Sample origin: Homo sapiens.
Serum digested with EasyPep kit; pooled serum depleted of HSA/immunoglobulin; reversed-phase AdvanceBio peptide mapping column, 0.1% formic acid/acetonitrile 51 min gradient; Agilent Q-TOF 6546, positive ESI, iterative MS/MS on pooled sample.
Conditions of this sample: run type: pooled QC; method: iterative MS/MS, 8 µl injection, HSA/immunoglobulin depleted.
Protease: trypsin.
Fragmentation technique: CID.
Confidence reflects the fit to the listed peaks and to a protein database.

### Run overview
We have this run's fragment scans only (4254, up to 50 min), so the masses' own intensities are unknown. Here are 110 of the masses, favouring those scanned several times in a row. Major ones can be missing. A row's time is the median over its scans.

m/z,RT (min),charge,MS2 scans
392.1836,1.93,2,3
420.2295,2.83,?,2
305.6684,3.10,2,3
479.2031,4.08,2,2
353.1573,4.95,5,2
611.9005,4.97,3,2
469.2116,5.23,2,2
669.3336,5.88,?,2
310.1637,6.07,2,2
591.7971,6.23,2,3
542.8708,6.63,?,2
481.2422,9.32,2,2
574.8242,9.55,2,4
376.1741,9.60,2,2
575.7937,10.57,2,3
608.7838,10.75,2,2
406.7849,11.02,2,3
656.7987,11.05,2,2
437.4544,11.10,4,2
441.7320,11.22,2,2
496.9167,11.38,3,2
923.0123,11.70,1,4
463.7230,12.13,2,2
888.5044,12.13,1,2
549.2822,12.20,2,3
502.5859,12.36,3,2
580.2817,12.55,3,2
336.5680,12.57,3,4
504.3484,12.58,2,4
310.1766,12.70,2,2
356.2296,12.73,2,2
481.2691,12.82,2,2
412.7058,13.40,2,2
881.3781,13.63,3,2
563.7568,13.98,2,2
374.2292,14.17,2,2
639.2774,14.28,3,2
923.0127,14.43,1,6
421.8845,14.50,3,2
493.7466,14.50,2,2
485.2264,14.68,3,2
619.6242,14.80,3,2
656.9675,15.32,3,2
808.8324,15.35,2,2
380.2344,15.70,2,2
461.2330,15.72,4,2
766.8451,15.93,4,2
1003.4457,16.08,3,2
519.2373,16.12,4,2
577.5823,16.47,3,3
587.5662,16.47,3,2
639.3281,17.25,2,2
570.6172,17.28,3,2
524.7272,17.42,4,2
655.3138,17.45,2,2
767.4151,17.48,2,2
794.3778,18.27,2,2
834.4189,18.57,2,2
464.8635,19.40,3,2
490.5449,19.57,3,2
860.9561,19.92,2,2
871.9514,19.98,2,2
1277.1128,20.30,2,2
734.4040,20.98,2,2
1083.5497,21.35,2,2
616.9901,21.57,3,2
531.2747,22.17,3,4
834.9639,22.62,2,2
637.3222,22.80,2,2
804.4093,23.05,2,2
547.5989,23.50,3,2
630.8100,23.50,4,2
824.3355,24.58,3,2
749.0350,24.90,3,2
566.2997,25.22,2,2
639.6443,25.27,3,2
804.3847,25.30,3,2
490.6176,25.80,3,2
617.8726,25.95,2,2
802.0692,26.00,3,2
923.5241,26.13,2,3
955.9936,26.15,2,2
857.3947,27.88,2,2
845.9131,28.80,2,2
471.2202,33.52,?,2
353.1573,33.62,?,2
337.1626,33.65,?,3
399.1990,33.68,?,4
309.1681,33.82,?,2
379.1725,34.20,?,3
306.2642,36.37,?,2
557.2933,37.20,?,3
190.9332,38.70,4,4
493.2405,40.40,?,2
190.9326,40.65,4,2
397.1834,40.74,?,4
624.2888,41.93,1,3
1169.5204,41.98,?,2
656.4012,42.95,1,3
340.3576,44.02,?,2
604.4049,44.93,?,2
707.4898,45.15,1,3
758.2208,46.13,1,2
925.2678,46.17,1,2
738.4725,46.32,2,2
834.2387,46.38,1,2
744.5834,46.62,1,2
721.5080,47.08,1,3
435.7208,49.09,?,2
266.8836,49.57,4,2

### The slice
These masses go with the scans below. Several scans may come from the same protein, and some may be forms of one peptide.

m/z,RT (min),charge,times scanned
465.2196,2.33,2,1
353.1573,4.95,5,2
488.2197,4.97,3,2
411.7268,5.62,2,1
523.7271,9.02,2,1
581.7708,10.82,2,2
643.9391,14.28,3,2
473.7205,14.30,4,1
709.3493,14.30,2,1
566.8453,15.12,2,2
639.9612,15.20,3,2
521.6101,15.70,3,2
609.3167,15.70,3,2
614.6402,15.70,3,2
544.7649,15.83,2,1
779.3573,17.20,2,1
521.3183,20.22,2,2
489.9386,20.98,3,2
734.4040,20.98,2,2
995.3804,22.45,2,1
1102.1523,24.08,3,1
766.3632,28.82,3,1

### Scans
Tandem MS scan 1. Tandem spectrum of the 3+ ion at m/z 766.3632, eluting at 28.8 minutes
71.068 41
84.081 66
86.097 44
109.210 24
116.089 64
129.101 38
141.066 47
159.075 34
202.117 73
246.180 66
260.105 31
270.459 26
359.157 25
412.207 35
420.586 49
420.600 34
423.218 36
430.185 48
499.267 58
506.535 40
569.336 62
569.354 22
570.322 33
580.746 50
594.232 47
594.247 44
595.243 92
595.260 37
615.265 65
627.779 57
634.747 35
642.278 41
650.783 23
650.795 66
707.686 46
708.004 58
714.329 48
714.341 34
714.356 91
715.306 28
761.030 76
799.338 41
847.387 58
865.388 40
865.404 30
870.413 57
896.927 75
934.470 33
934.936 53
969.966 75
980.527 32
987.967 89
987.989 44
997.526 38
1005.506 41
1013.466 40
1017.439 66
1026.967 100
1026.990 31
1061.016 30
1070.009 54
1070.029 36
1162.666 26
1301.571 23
Marked peaks: 246.180 = y2 | 569.336 = y5 | 997.526 = y9 | 499.267 = y9++ | 870.413 = y15++ | 934.470 = y17++ | 969.966 = y18++ | 1005.506 = y19++ | 1070.009 = y20++ | 159.075 = b2 | 359.157 = b4 | 430.185 = b5 | 129.101 = y1-H2O | 980.527 = y9-NH3 | 896.927 = y16-H2O++ | 1061.016 = y20-H2O++ | 141.066 = b2-H2O | 260.105 = int GAM | 423.218 = int PPEV | 84.081 = imm K-NH3 | 86.097 = imm L/I
Ranking:
1. GTEAAGAMFLEAIPMSIPPEVK, carrying a calcium ion in place of two protons (+37.947 Da) at an undetermined site: 0.40
From: Alpha-1-antitrypsin (SERPINA1, P01009), if the peptide is right

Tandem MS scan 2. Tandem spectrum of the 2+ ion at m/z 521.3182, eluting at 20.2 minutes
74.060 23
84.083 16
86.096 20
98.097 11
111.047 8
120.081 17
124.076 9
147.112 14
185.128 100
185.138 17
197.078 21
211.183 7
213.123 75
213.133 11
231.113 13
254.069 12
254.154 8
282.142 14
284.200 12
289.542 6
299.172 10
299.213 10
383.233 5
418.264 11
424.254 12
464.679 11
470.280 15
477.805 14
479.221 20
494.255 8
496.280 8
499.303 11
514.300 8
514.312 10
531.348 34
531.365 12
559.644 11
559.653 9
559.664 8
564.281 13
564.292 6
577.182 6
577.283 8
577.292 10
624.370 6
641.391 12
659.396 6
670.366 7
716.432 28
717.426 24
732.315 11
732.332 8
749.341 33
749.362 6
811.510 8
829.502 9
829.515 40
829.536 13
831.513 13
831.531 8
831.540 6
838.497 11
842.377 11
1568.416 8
Marked peaks: 147.112 = y1 | 418.264 = y4 | 531.348 = y5 | 659.396 = y6 | 716.432 = y7 | 829.515 = y8 | 213.123 = b2 | 383.233 = b4 | 624.370 = b6 | 641.391 = y6-H2O | 811.510 = y8-H2O | 494.255 = b5-NH3 | 185.128 = a2 | 299.172 = int LGQ | 74.060 = imm T | 86.096 = imm L/I
Ranking:
1. [Delta:H(2)C(2)]-SVLGQLGITK: 0.70
From: Alpha-1-antitrypsin (SERPINA1, P01009), if the peptide is right

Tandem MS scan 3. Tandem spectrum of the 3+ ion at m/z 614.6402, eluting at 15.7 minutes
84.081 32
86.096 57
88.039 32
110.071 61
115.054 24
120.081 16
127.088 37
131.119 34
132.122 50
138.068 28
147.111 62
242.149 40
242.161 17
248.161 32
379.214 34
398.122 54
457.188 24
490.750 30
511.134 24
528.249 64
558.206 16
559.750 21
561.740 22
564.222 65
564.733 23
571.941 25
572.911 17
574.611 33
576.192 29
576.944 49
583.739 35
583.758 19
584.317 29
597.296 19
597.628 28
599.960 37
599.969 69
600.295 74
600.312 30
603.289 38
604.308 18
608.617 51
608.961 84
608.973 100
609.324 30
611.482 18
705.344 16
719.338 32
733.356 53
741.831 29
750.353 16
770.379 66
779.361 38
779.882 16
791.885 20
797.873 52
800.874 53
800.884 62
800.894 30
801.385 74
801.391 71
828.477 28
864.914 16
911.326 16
Marked peaks: -
Ranking: unknown

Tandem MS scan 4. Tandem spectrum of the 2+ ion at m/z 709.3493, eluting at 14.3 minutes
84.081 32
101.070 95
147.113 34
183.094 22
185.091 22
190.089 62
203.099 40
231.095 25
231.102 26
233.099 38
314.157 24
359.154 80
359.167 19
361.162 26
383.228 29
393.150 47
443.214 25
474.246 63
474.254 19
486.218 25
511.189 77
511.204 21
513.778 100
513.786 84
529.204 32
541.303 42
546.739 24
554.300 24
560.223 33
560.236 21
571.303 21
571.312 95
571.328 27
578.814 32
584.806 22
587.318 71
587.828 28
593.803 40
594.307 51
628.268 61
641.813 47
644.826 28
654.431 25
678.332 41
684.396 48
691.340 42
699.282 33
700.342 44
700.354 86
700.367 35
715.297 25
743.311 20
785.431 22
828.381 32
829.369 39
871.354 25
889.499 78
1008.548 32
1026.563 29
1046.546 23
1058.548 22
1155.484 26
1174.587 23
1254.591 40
Marked peaks: 147.113 = y1 | 889.499 = y8 | 1026.563 = y9 | 513.786 = y9++ | 587.318 = y10++ | 644.826 = y11++ | 529.204 = b4 | 628.268 = b5 | 743.311 = b6 | 871.354 = b7 | 1008.548 = y9-H2O | 578.814 = y10-NH3++ | 511.189 = b4-H2O | 1155.484 = b10-NH3 | 700.342 = prec-H2O++ | 84.081 = imm K-NH3 | 101.070 = imm Q
Ranking:
1. EDFHVDQVTTVK: 0.99
From: Alpha-1-antitrypsin (SERPINA1, P01009)

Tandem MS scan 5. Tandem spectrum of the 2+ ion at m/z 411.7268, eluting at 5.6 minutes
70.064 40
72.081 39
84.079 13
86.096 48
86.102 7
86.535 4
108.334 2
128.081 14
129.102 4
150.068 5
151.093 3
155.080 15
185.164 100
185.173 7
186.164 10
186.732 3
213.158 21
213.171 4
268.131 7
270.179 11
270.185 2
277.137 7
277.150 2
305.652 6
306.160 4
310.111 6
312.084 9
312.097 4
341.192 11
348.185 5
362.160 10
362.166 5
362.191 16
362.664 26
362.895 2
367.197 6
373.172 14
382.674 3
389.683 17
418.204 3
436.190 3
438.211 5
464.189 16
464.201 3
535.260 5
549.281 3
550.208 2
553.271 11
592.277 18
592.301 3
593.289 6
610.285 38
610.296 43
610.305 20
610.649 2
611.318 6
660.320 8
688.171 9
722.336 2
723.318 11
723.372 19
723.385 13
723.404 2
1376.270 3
Marked peaks: 341.192 = y3 | 553.271 = y5 | 277.137 = y5++ | 610.296 = y6 | 305.652 = y6++ | 723.385 = y7 | 362.191 = y7++ | 213.158 = b2 | 270.179 = b3 | 129.102 = y1-H2O | 438.211 = y4-H2O | 535.260 = y5-H2O | 268.131 = y5-H2O++ | 592.277 = y6-H2O | 185.164 = a2 | 155.080 = int GP | 70.064 = imm P | 72.081 = imm V | 86.096 = imm L/I
Ranking:
1. VIGPDGHK: 0.85
From: Fibrinogen alpha chain (FGA, P02671)

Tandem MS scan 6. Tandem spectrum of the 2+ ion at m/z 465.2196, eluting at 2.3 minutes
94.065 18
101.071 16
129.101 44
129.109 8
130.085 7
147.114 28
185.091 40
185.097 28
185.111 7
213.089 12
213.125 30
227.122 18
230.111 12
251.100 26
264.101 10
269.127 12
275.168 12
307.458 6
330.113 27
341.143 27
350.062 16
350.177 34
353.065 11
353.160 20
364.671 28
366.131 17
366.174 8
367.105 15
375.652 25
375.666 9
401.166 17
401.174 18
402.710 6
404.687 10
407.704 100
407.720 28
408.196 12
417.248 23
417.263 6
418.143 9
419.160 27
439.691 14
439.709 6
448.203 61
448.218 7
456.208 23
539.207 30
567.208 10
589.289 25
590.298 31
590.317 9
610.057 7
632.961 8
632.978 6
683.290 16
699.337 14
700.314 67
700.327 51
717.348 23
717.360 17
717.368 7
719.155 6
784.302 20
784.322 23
Marked peaks: 147.114 = y1 | 275.168 = y2 | 417.248 = y4 | 589.289 = y6 | 717.348 = y7 | 407.704 = y8++ | 213.089 = b2 | 341.143 = b3 | 129.101 = y1-H2O | 130.085 = y1-NH3 | 699.337 = y7-H2O | 700.327 = y7-NH3 | 350.177 = y7-H2O++ | 567.208 = b6-NH3 | 185.091 = a2 | 456.208 = prec-H2O++ | 101.071 = imm Q
Ranking:
1. DPQGDAAQK: 0.99
From: Alpha-1-antitrypsin (SERPINA1, P01009)

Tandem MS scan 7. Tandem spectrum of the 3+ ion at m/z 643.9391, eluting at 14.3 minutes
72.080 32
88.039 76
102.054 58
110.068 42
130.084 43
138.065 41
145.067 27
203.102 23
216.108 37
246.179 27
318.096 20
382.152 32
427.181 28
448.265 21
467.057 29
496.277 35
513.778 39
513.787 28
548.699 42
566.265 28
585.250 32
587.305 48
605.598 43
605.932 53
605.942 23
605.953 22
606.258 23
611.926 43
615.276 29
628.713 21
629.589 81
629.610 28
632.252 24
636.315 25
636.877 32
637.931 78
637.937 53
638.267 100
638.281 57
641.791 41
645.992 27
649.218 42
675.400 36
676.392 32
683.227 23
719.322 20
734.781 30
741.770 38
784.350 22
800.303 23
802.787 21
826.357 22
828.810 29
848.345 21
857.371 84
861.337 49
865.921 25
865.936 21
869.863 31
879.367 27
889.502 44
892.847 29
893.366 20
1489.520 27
Marked peaks: 246.179 = y2 | 448.265 = y4 | 675.400 = y6 | 889.502 = y8 | 513.778 = y9++ | 587.305 = y10++ | 857.371 = y14++ | 741.770 = b12++ | 130.084 = y1-NH3 | 636.315 = y11-NH3++ | 719.322 = y12-H2O++ | 848.345 = y14-H2O++ | 683.227 = b11-H2O++ | 88.039 = a1 | 637.937 = prec-H2O+++ | 638.267 = prec-NH3+++ | 72.080 = imm V | 102.054 = imm E | 110.068 = imm H
Ranking:
1. DTEEEDFHVDQVTTVK and a calcium ion in place of two protons (+37.947 Da), position not fixed by the fragments: 0.40
From: Alpha-1-antitrypsin (SERPINA1, P01009), if the peptide is right

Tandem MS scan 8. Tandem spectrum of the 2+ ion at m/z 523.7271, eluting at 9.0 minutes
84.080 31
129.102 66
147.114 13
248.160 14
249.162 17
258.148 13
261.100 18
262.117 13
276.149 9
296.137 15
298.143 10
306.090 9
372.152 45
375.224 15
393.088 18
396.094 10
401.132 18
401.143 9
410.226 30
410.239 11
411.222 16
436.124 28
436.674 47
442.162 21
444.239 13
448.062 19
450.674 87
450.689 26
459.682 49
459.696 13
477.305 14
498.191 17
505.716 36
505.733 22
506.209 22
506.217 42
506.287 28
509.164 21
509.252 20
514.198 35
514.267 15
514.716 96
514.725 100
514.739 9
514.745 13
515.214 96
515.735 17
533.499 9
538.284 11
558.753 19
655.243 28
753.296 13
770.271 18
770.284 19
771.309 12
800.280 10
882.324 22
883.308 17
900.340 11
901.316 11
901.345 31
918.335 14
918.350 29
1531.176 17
Marked peaks: 147.114 = y1 | 375.224 = y3 | 538.284 = y4 | 459.696 = y7++ | 509.164 = b4 | 771.309 = b6 | 900.340 = b7 | 129.102 = y1-H2O | 258.148 = y2-H2O | 901.345 = y7-NH3 | 450.689 = y7-H2O++ | 753.296 = b6-H2O | 882.324 = b7-H2O | 883.308 = b7-NH3 | 514.725 = prec-H2O++ | 515.214 = prec-NH3++ | 84.080 = imm K-NH3
Ranking:
1. QINDYVEK, carrying a calcium ion in place of two protons (+37.947 Da) at an undetermined site: 0.90
From: Alpha-1-antitrypsin (SERPINA1, P01009)

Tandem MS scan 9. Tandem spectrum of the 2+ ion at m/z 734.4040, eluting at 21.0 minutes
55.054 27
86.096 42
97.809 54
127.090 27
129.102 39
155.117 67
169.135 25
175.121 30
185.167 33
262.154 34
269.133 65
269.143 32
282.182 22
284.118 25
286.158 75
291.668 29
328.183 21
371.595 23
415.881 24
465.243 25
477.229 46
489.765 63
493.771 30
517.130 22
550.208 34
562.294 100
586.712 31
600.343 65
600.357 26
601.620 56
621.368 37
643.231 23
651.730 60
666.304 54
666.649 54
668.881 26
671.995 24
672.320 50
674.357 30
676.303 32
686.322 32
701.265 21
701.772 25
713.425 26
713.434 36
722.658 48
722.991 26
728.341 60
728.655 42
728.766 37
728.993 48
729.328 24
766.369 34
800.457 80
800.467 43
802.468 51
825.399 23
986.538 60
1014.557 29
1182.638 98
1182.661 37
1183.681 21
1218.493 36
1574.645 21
Marked peaks: -
Ranking: unassigned

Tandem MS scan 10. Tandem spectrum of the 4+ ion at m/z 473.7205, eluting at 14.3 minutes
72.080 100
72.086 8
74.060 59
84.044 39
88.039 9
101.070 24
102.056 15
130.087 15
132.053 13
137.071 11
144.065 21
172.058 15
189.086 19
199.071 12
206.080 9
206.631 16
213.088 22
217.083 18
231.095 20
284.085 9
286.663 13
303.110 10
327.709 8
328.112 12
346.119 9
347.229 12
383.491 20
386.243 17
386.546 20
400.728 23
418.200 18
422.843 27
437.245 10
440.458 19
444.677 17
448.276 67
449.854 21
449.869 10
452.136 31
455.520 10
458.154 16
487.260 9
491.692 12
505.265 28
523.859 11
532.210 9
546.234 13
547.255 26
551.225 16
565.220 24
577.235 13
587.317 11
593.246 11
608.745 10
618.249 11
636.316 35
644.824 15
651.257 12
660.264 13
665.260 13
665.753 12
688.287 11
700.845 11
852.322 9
Marked peaks: 74.060 = y1++ | 347.229 = y3 | 448.276 = y4 | 587.317 = y10++ | 644.824 = y11++ | 217.083 = b2 | 130.087 = y1-NH3 | 505.265 = y9-NH3++ | 636.316 = y11-NH3++ | 199.071 = b2-H2O | 328.112 = b3-H2O | 88.039 = a1 | 189.086 = a2 | 72.080 = imm V | 84.044 = imm E-H2O | 101.070 = imm Q | 102.056 = imm E
Ranking:
1. DTEEEDFHVDQVTTVK: 0.90
From: Alpha-1-antitrypsin (SERPINA1, P01009)

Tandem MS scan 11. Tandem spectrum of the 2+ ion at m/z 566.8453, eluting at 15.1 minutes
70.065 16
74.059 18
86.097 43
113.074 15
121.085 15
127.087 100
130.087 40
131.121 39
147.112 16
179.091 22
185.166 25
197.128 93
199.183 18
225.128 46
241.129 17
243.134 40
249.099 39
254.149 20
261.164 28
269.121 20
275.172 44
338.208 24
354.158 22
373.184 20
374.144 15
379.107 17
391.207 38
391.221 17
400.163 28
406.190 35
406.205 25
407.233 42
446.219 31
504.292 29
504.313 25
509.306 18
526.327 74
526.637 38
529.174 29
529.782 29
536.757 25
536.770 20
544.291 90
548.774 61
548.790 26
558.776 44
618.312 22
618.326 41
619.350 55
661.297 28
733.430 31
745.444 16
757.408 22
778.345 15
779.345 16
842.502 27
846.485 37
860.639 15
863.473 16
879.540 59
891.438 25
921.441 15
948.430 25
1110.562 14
Marked peaks: 147.112 = y1 | 275.172 = y2 | 879.540 = y7 | 504.313 = y8++ | 254.149 = b2 | 391.207 = b3 | 504.292 = b4 | 745.444 = b6 | 130.087 = y1-NH3 | 86.097 = imm L/I
Ranking:
1. [Delta:H(2)C(2)]-VQHIQLLQK: 0.80
From: Fibrinogen alpha chain (FGA, P02671), if the peptide is right

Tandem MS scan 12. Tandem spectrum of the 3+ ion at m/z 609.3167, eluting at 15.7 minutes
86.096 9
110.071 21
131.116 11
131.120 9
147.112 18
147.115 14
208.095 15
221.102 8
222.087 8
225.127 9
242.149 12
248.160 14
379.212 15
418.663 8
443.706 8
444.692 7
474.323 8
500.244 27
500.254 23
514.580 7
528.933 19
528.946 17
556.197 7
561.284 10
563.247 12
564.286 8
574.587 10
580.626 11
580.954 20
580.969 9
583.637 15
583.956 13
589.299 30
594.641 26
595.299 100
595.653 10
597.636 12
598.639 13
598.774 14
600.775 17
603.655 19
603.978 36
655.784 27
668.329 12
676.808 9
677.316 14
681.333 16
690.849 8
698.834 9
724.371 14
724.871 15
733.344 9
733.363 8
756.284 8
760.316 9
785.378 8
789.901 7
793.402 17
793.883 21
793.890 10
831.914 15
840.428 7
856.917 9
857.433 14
Marked peaks: 147.112 = y1 | 248.160 = y2 | 474.323 = y4 | 724.371 = y12++ | 856.917 = y14++ | 242.149 = b2 | 379.212 = b3 | 443.706 = b7++ | 500.244 = b8++ | 676.808 = b11++ | 733.363 = b12++ | 789.901 = b13++ | 840.428 = b14++ | 225.127 = b2-NH3 | 831.914 = b14-NH3++ | 603.655 = prec-NH3+++ | 86.096 = imm L/I | 110.071 = imm H | 677.316 = b11++ M+1 | 724.871 = y12++ M+1
Ranking:
1. LQHLENELTHDIITK with a sodium ion in place of a proton (+21.982 Da) (unlocalised): 0.90
From: Alpha-1-antitrypsin (SERPINA1, P01009)

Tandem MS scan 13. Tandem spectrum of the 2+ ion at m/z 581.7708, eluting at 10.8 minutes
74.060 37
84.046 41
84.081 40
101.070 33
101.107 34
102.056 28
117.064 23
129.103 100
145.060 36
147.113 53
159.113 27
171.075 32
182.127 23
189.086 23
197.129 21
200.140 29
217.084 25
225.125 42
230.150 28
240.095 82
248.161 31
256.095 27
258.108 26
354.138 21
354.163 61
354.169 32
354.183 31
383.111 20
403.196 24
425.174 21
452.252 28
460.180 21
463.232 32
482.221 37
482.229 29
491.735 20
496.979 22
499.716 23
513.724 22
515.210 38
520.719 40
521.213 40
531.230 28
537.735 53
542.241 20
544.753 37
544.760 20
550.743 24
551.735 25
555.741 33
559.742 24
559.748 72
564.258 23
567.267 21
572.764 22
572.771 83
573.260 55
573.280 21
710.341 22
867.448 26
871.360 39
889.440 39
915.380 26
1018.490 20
Marked peaks: 147.113 = y1 | 248.161 = y2 | 867.448 = y8 | 1018.490 = y9 | 145.060 = b2 | 383.111 = b4 | 915.380 = b9 | 129.103 = y1-H2O | 230.150 = y2-H2O | 544.753 = y10-NH3++ | 117.064 = a2 | 572.764 = prec-H2O++ | 573.260 = prec-NH3++ | 74.060 = imm T | 84.081 = imm K-NH3 | 101.107 = imm K
Ranking:
1. GSESGIFTNTK plus a sodium ion in place of a proton (+21.982 Da), site not determined: 0.90
From: Fibrinogen alpha chain (FGA, P02671)

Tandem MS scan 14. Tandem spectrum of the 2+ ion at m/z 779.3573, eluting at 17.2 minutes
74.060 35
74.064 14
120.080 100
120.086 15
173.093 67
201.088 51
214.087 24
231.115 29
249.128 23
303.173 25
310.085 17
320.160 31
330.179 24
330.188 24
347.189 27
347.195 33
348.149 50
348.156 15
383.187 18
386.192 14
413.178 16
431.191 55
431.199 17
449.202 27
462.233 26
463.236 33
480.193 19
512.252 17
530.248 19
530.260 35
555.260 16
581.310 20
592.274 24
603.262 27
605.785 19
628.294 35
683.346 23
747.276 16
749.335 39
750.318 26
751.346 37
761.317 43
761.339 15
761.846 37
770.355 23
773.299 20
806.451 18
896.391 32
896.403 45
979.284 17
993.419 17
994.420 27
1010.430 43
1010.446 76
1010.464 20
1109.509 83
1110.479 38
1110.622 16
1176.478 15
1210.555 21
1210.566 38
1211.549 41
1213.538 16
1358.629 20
Marked peaks: 347.195 = y3 | 749.335 = y7 | 896.403 = y8 | 1010.446 = y9 | 1109.509 = y10 | 555.260 = y10++ | 1210.555 = y11 | 605.785 = y11++ | 201.088 = b2 | 348.156 = b3 | 449.202 = b4 | 993.419 = y9-NH3 | 431.191 = b4-H2O | 530.260 = b5-H2O | 173.093 = a2 | 320.160 = a3 | 770.355 = prec-H2O++ | 462.233 = int FTVN | 74.060 = imm T | 120.080 = imm F
Ranking:
1. EAFTVNFGDTEEAK: 0.99
From: Alpha-1-antitrypsin (SERPINA1, P01009)

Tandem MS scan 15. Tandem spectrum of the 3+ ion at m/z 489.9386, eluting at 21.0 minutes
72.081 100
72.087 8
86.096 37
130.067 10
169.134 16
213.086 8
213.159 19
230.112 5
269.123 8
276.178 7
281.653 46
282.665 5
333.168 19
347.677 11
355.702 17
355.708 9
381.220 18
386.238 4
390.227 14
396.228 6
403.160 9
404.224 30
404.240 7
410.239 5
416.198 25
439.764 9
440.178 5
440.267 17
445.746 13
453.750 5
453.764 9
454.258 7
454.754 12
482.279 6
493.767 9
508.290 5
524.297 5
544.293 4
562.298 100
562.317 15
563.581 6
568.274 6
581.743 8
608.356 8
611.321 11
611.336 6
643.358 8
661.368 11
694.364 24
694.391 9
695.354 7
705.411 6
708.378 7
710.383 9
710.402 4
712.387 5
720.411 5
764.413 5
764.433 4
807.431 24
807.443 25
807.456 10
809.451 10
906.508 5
Marked peaks: -
Ranking: no peptide assigned

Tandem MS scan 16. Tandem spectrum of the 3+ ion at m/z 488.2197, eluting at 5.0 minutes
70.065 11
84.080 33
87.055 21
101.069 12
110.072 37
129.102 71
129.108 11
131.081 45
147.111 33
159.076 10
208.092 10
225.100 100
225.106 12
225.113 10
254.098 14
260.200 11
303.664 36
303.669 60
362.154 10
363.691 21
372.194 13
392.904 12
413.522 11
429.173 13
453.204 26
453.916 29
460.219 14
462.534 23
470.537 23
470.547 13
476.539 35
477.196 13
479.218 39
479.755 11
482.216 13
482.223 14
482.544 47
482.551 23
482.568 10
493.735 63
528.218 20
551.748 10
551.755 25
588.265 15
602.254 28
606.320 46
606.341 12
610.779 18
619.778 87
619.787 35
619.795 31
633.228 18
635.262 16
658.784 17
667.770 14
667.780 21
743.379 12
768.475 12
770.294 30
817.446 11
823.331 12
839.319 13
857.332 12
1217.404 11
Marked peaks: 147.111 = y1 | 131.081 = y2++ | 606.320 = y5 | 303.664 = y5++ | 743.379 = y6 | 372.194 = y6++ | 493.735 = y8++ | 619.778 = y10++ | 413.522 = y10+++ | 225.100 = b2 | 362.154 = b3 | 857.332 = b7 | 429.173 = b7++ | 528.218 = b9++ | 658.784 = b11++ | 129.102 = y1-H2O | 610.779 = y10-H2O++ | 839.319 = b7-H2O | 482.216 = prec-H2O+++ | 482.544 = prec-NH3+++ | 460.219 = int PTFN | 70.065 = imm P | 84.080 = imm K-NH3 | 87.055 = imm N | 101.069 = imm Q | 110.072 = imm H | 482.551 = prec-H2O+++ M+1
Ranking:
1. SHHDQDHPTFNK: 0.99
From: Alpha-1-antitrypsin (SERPINA1, P01009)

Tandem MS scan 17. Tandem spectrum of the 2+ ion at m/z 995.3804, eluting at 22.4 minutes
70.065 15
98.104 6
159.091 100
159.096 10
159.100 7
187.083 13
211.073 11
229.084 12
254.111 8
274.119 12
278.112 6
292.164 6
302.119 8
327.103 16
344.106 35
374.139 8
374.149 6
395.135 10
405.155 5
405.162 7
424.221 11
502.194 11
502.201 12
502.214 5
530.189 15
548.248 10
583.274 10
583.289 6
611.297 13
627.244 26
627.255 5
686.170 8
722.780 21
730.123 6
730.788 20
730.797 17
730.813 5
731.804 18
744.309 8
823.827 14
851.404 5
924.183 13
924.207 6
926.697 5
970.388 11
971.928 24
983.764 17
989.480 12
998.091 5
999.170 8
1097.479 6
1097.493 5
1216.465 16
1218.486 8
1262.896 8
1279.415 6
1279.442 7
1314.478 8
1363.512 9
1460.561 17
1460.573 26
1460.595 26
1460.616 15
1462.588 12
Marked peaks: 424.221 = y3 | 1216.465 = y9 | 1363.512 = y10 | 1460.573 = y11 | 730.797 = y11++ | 823.827 = y12++ | 229.084 = b2 | 344.106 = b3 | 530.189 = b4 | 627.244 = b5 | 292.164 = y2-H2O | 211.073 = b2-H2O | 502.194 = a4 | 405.162 = int PFC[Carbamidomethyl] | 70.065 = imm P | 159.091 = imm W
Ranking:
1. [Delta:H(2)C(2)]-DSDWPFC[Carbamidomethyl]SDEDWNYK: 0.40
From: Fibrinogen alpha chain (FGA, P02671), if the peptide is right

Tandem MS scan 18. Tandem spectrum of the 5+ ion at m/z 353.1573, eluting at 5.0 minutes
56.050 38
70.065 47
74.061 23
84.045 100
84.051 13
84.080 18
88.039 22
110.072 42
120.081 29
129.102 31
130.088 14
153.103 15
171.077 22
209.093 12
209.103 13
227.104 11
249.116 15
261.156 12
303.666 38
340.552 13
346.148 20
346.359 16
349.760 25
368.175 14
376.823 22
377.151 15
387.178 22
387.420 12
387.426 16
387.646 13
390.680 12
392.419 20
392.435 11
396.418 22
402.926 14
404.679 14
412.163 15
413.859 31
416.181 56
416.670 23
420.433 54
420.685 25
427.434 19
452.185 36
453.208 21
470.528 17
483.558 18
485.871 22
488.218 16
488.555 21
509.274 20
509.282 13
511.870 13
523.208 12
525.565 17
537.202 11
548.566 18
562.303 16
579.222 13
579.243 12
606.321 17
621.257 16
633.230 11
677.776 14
Marked peaks: -
Ranking: no reliable match

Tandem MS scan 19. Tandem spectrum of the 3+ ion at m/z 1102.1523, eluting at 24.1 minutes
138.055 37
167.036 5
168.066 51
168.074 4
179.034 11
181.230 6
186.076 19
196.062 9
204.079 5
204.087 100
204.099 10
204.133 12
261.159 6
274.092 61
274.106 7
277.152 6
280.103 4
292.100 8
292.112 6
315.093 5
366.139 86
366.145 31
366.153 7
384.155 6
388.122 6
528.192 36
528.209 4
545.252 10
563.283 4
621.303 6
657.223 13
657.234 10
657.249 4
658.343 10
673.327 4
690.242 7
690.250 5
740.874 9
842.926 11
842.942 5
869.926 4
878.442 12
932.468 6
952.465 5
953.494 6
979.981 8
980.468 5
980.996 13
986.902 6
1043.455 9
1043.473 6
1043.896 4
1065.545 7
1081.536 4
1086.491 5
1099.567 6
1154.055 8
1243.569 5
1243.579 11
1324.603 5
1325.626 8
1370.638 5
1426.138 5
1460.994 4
Marked peaks: 204.133 = y2 | 545.252 = y5 | 658.343 = y6 | 952.465 = y8 | 1065.545 = y9 | 277.152 = b2 | 673.327 = b7-H2O | 1081.536 = b10-NH3 | 138.055 = HexNAc fragment oxonium | 168.066 = HexNAc-2H2O oxonium | 186.076 = HexNAc-H2O oxonium | 204.087 = HexNAc oxonium | 274.092 = NeuAc-H2O oxonium | 292.100 = NeuAc oxonium | 366.139 = HexHexNAc oxonium | 528.192 = Hex2HexNAc oxonium | 657.234 = HexHexNAcNeuAc oxonium | 878.442 = Y0++ | 979.981 = Y1++ | 1243.579 = Y4++ | 1324.603 = Y5++ | 261.159 = int IF
Ranking:
1. YLGN[Glycan:HexNAc3Hex4NeuAc1]ATAIFFLPDEGK: 0.90
From: Alpha-1-antitrypsin (SERPINA1, P01009)

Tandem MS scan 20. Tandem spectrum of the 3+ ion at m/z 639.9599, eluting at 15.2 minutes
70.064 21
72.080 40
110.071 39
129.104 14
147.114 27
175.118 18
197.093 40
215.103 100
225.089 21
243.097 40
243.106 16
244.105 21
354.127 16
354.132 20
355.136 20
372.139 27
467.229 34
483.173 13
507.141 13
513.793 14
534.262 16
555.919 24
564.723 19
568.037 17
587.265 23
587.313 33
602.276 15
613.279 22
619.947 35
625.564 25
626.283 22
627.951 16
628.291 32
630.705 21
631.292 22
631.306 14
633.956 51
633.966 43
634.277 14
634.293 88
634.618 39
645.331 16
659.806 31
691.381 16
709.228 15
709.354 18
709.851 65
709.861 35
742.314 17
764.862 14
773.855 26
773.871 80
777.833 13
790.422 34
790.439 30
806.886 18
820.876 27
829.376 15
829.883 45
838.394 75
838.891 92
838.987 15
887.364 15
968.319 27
Marked peaks: 147.114 = y1 | 790.422 = y7 | 513.793 = y9++ | 587.313 = y10++ | 709.354 = y12++ | 773.871 = y13++ | 838.394 = y14++ | 243.097 = b2 | 372.139 = b3 | 564.723 = b9++ | 764.862 = y13-H2O++ | 829.376 = y14-H2O++ | 829.883 = y14-NH3++ | 225.089 = b2-H2O | 354.127 = b3-H2O | 483.173 = b4-H2O | 215.103 = a2 | 633.956 = prec-H2O+++ | 634.293 = prec-NH3+++ | 72.080 = imm V | 110.071 = imm H | 838.891 = y14++ M+1
Ranking:
1. [Delta:H(2)C(2)]-DTEEEDFHVDQVTTVK: 0.35
From: Alpha-1-antitrypsin (SERPINA1, P01009), if the peptide is right

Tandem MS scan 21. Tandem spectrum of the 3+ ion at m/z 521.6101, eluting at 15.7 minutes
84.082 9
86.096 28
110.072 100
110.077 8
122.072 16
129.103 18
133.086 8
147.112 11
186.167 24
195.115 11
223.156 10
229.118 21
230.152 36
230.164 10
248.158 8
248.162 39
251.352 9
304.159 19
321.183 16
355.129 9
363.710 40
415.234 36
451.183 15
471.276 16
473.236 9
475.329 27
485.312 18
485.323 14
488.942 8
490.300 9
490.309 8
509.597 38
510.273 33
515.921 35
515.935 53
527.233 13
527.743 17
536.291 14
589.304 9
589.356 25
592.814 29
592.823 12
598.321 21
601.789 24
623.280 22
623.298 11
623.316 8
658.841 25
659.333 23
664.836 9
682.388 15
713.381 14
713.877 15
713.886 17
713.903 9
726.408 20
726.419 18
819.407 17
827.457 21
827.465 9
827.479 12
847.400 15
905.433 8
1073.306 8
Compared with scan 12, this peptide measures about 263.12 Da lighter. Recurring here: scan 12's y1 and y2. Moved by the same mass, divided by the ion's charge: that scan's b12++ to 601.789 (b10++ here).
Marked peaks: 147.112 = y1 | 248.162 = y2 | 589.356 = y5 | 726.419 = y6 | 363.710 = y6++ | 827.465 = y7 | 713.381 = y12++ | 623.280 = b5 | 601.789 = b10++ | 129.103 = y1-H2O | 230.152 = y2-H2O | 819.407 = b7-H2O | 223.156 = a2 | 515.935 = prec-NH3+++ | 84.082 = imm K-NH3 | 86.096 = imm L/I | 110.072 = imm H | 713.877 = y12++ M+1 | 713.886 = y12++ M+1
Ranking:
1. HLENELTHDIITK: 0.99
From: Alpha-1-antitrypsin (SERPINA1, P01009)

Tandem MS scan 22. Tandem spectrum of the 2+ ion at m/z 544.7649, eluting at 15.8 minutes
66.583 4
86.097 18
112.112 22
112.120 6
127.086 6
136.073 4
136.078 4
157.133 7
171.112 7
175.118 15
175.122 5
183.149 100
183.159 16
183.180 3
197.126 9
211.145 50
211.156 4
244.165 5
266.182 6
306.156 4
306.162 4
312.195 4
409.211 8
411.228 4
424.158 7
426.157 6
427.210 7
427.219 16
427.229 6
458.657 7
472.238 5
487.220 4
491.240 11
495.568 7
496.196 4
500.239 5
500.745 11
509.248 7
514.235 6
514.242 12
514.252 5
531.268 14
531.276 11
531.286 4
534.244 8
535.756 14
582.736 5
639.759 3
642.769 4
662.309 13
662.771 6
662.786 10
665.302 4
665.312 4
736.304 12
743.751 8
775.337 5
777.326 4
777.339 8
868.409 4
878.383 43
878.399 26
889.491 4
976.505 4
Marked peaks: 175.118 = y1 | 306.162 = y2 | 531.268 = y4 | 662.309 = y5 | 777.339 = y6 | 878.383 = y7 | 211.145 = b2 | 312.195 = b3 | 427.219 = b4 | 514.242 = y4-NH3 | 409.211 = b4-H2O | 183.149 = a2 | 535.756 = prec-H2O++ | 86.097 = imm L/I
Ranking:
1. [Delta:H(2)C(2)]-ALTDMPQMR: 0.75
From: Fibrinogen alpha chain (FGA, P02671), if the peptide is right

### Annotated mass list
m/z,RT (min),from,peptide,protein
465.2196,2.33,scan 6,DPQGDAAQK,SERPINA1
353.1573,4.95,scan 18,no label,-
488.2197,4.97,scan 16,SHHDQDHPTFNK,SERPINA1
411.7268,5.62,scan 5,VIGPDGHK,FGA
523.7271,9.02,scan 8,QINDYVEK with a calcium ion in place of two protons (+37.947 Da); the site is not settled,SERPINA1
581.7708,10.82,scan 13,"GSESGIFTNTK, carrying a sodium ion in place of a proton (+21.982 Da) at an undetermined site",FGA
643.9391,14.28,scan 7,DTEEEDFHVDQVTTVK with a calcium ion in place of two protons (+37.947 Da) (unlocalised) (only a guess),"SERPINA1, if the peptide is right"
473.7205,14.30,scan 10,DTEEEDFHVDQVTTVK,SERPINA1
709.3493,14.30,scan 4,EDFHVDQVTTVK,SERPINA1
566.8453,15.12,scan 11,[Delta:H(2)C(2)]-VQHIQLLQK (uncertain),"FGA, if the peptide is right"
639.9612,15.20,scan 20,[Delta:H(2)C(2)]-DTEEEDFHVDQVTTVK (only a guess),"SERPINA1, if the peptide is right"
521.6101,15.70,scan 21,HLENELTHDIITK,SERPINA1
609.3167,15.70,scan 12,"LQHLENELTHDIITK plus a sodium ion in place of a proton (+21.982 Da), site not determined",SERPINA1
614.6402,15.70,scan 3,no label,-
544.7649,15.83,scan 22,[Delta:H(2)C(2)]-ALTDMPQMR (uncertain),"FGA, if the peptide is right"
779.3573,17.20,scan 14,EAFTVNFGDTEEAK,SERPINA1
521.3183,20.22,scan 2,[Delta:H(2)C(2)]-SVLGQLGITK (uncertain),"SERPINA1, if the peptide is right"
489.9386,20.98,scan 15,no label,-
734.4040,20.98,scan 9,no label,-
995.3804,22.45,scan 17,[Delta:H(2)C(2)]-DSDWPFC[Carbamidomethyl]SDEDWNYK (only a guess),"FGA, if the peptide is right"
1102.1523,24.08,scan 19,YLGN[Glycan:HexNAc3Hex4NeuAc1]ATAIFFLPDEGK,SERPINA1
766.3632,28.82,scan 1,GTEAAGAMFLEAIPMSIPPEVK with a calcium ion in place of two protons (+37.947 Da); the site is not settled (only a guess),"SERPINA1, if the peptide is right"

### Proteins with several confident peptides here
- Scans 4, 6, 8, 10, 12, 14, 16, 19 and 21: 9 peptides of Alpha-1-antitrypsin (SERPINA1, P01009). These scans cover residues 26-34, 38-49, 165-178, 180-187, 226-241 and 268-298 of its 418 residues. Scans 1, 2, 7 and 20 may belong here too.
- Scans 5 and 13: 2 peptides of Fibrinogen alpha chain (FGA, P02671). These scans cover residues 469-476 and 548-558 of its 866 residues. Scans 11, 17 and 22 may belong here too.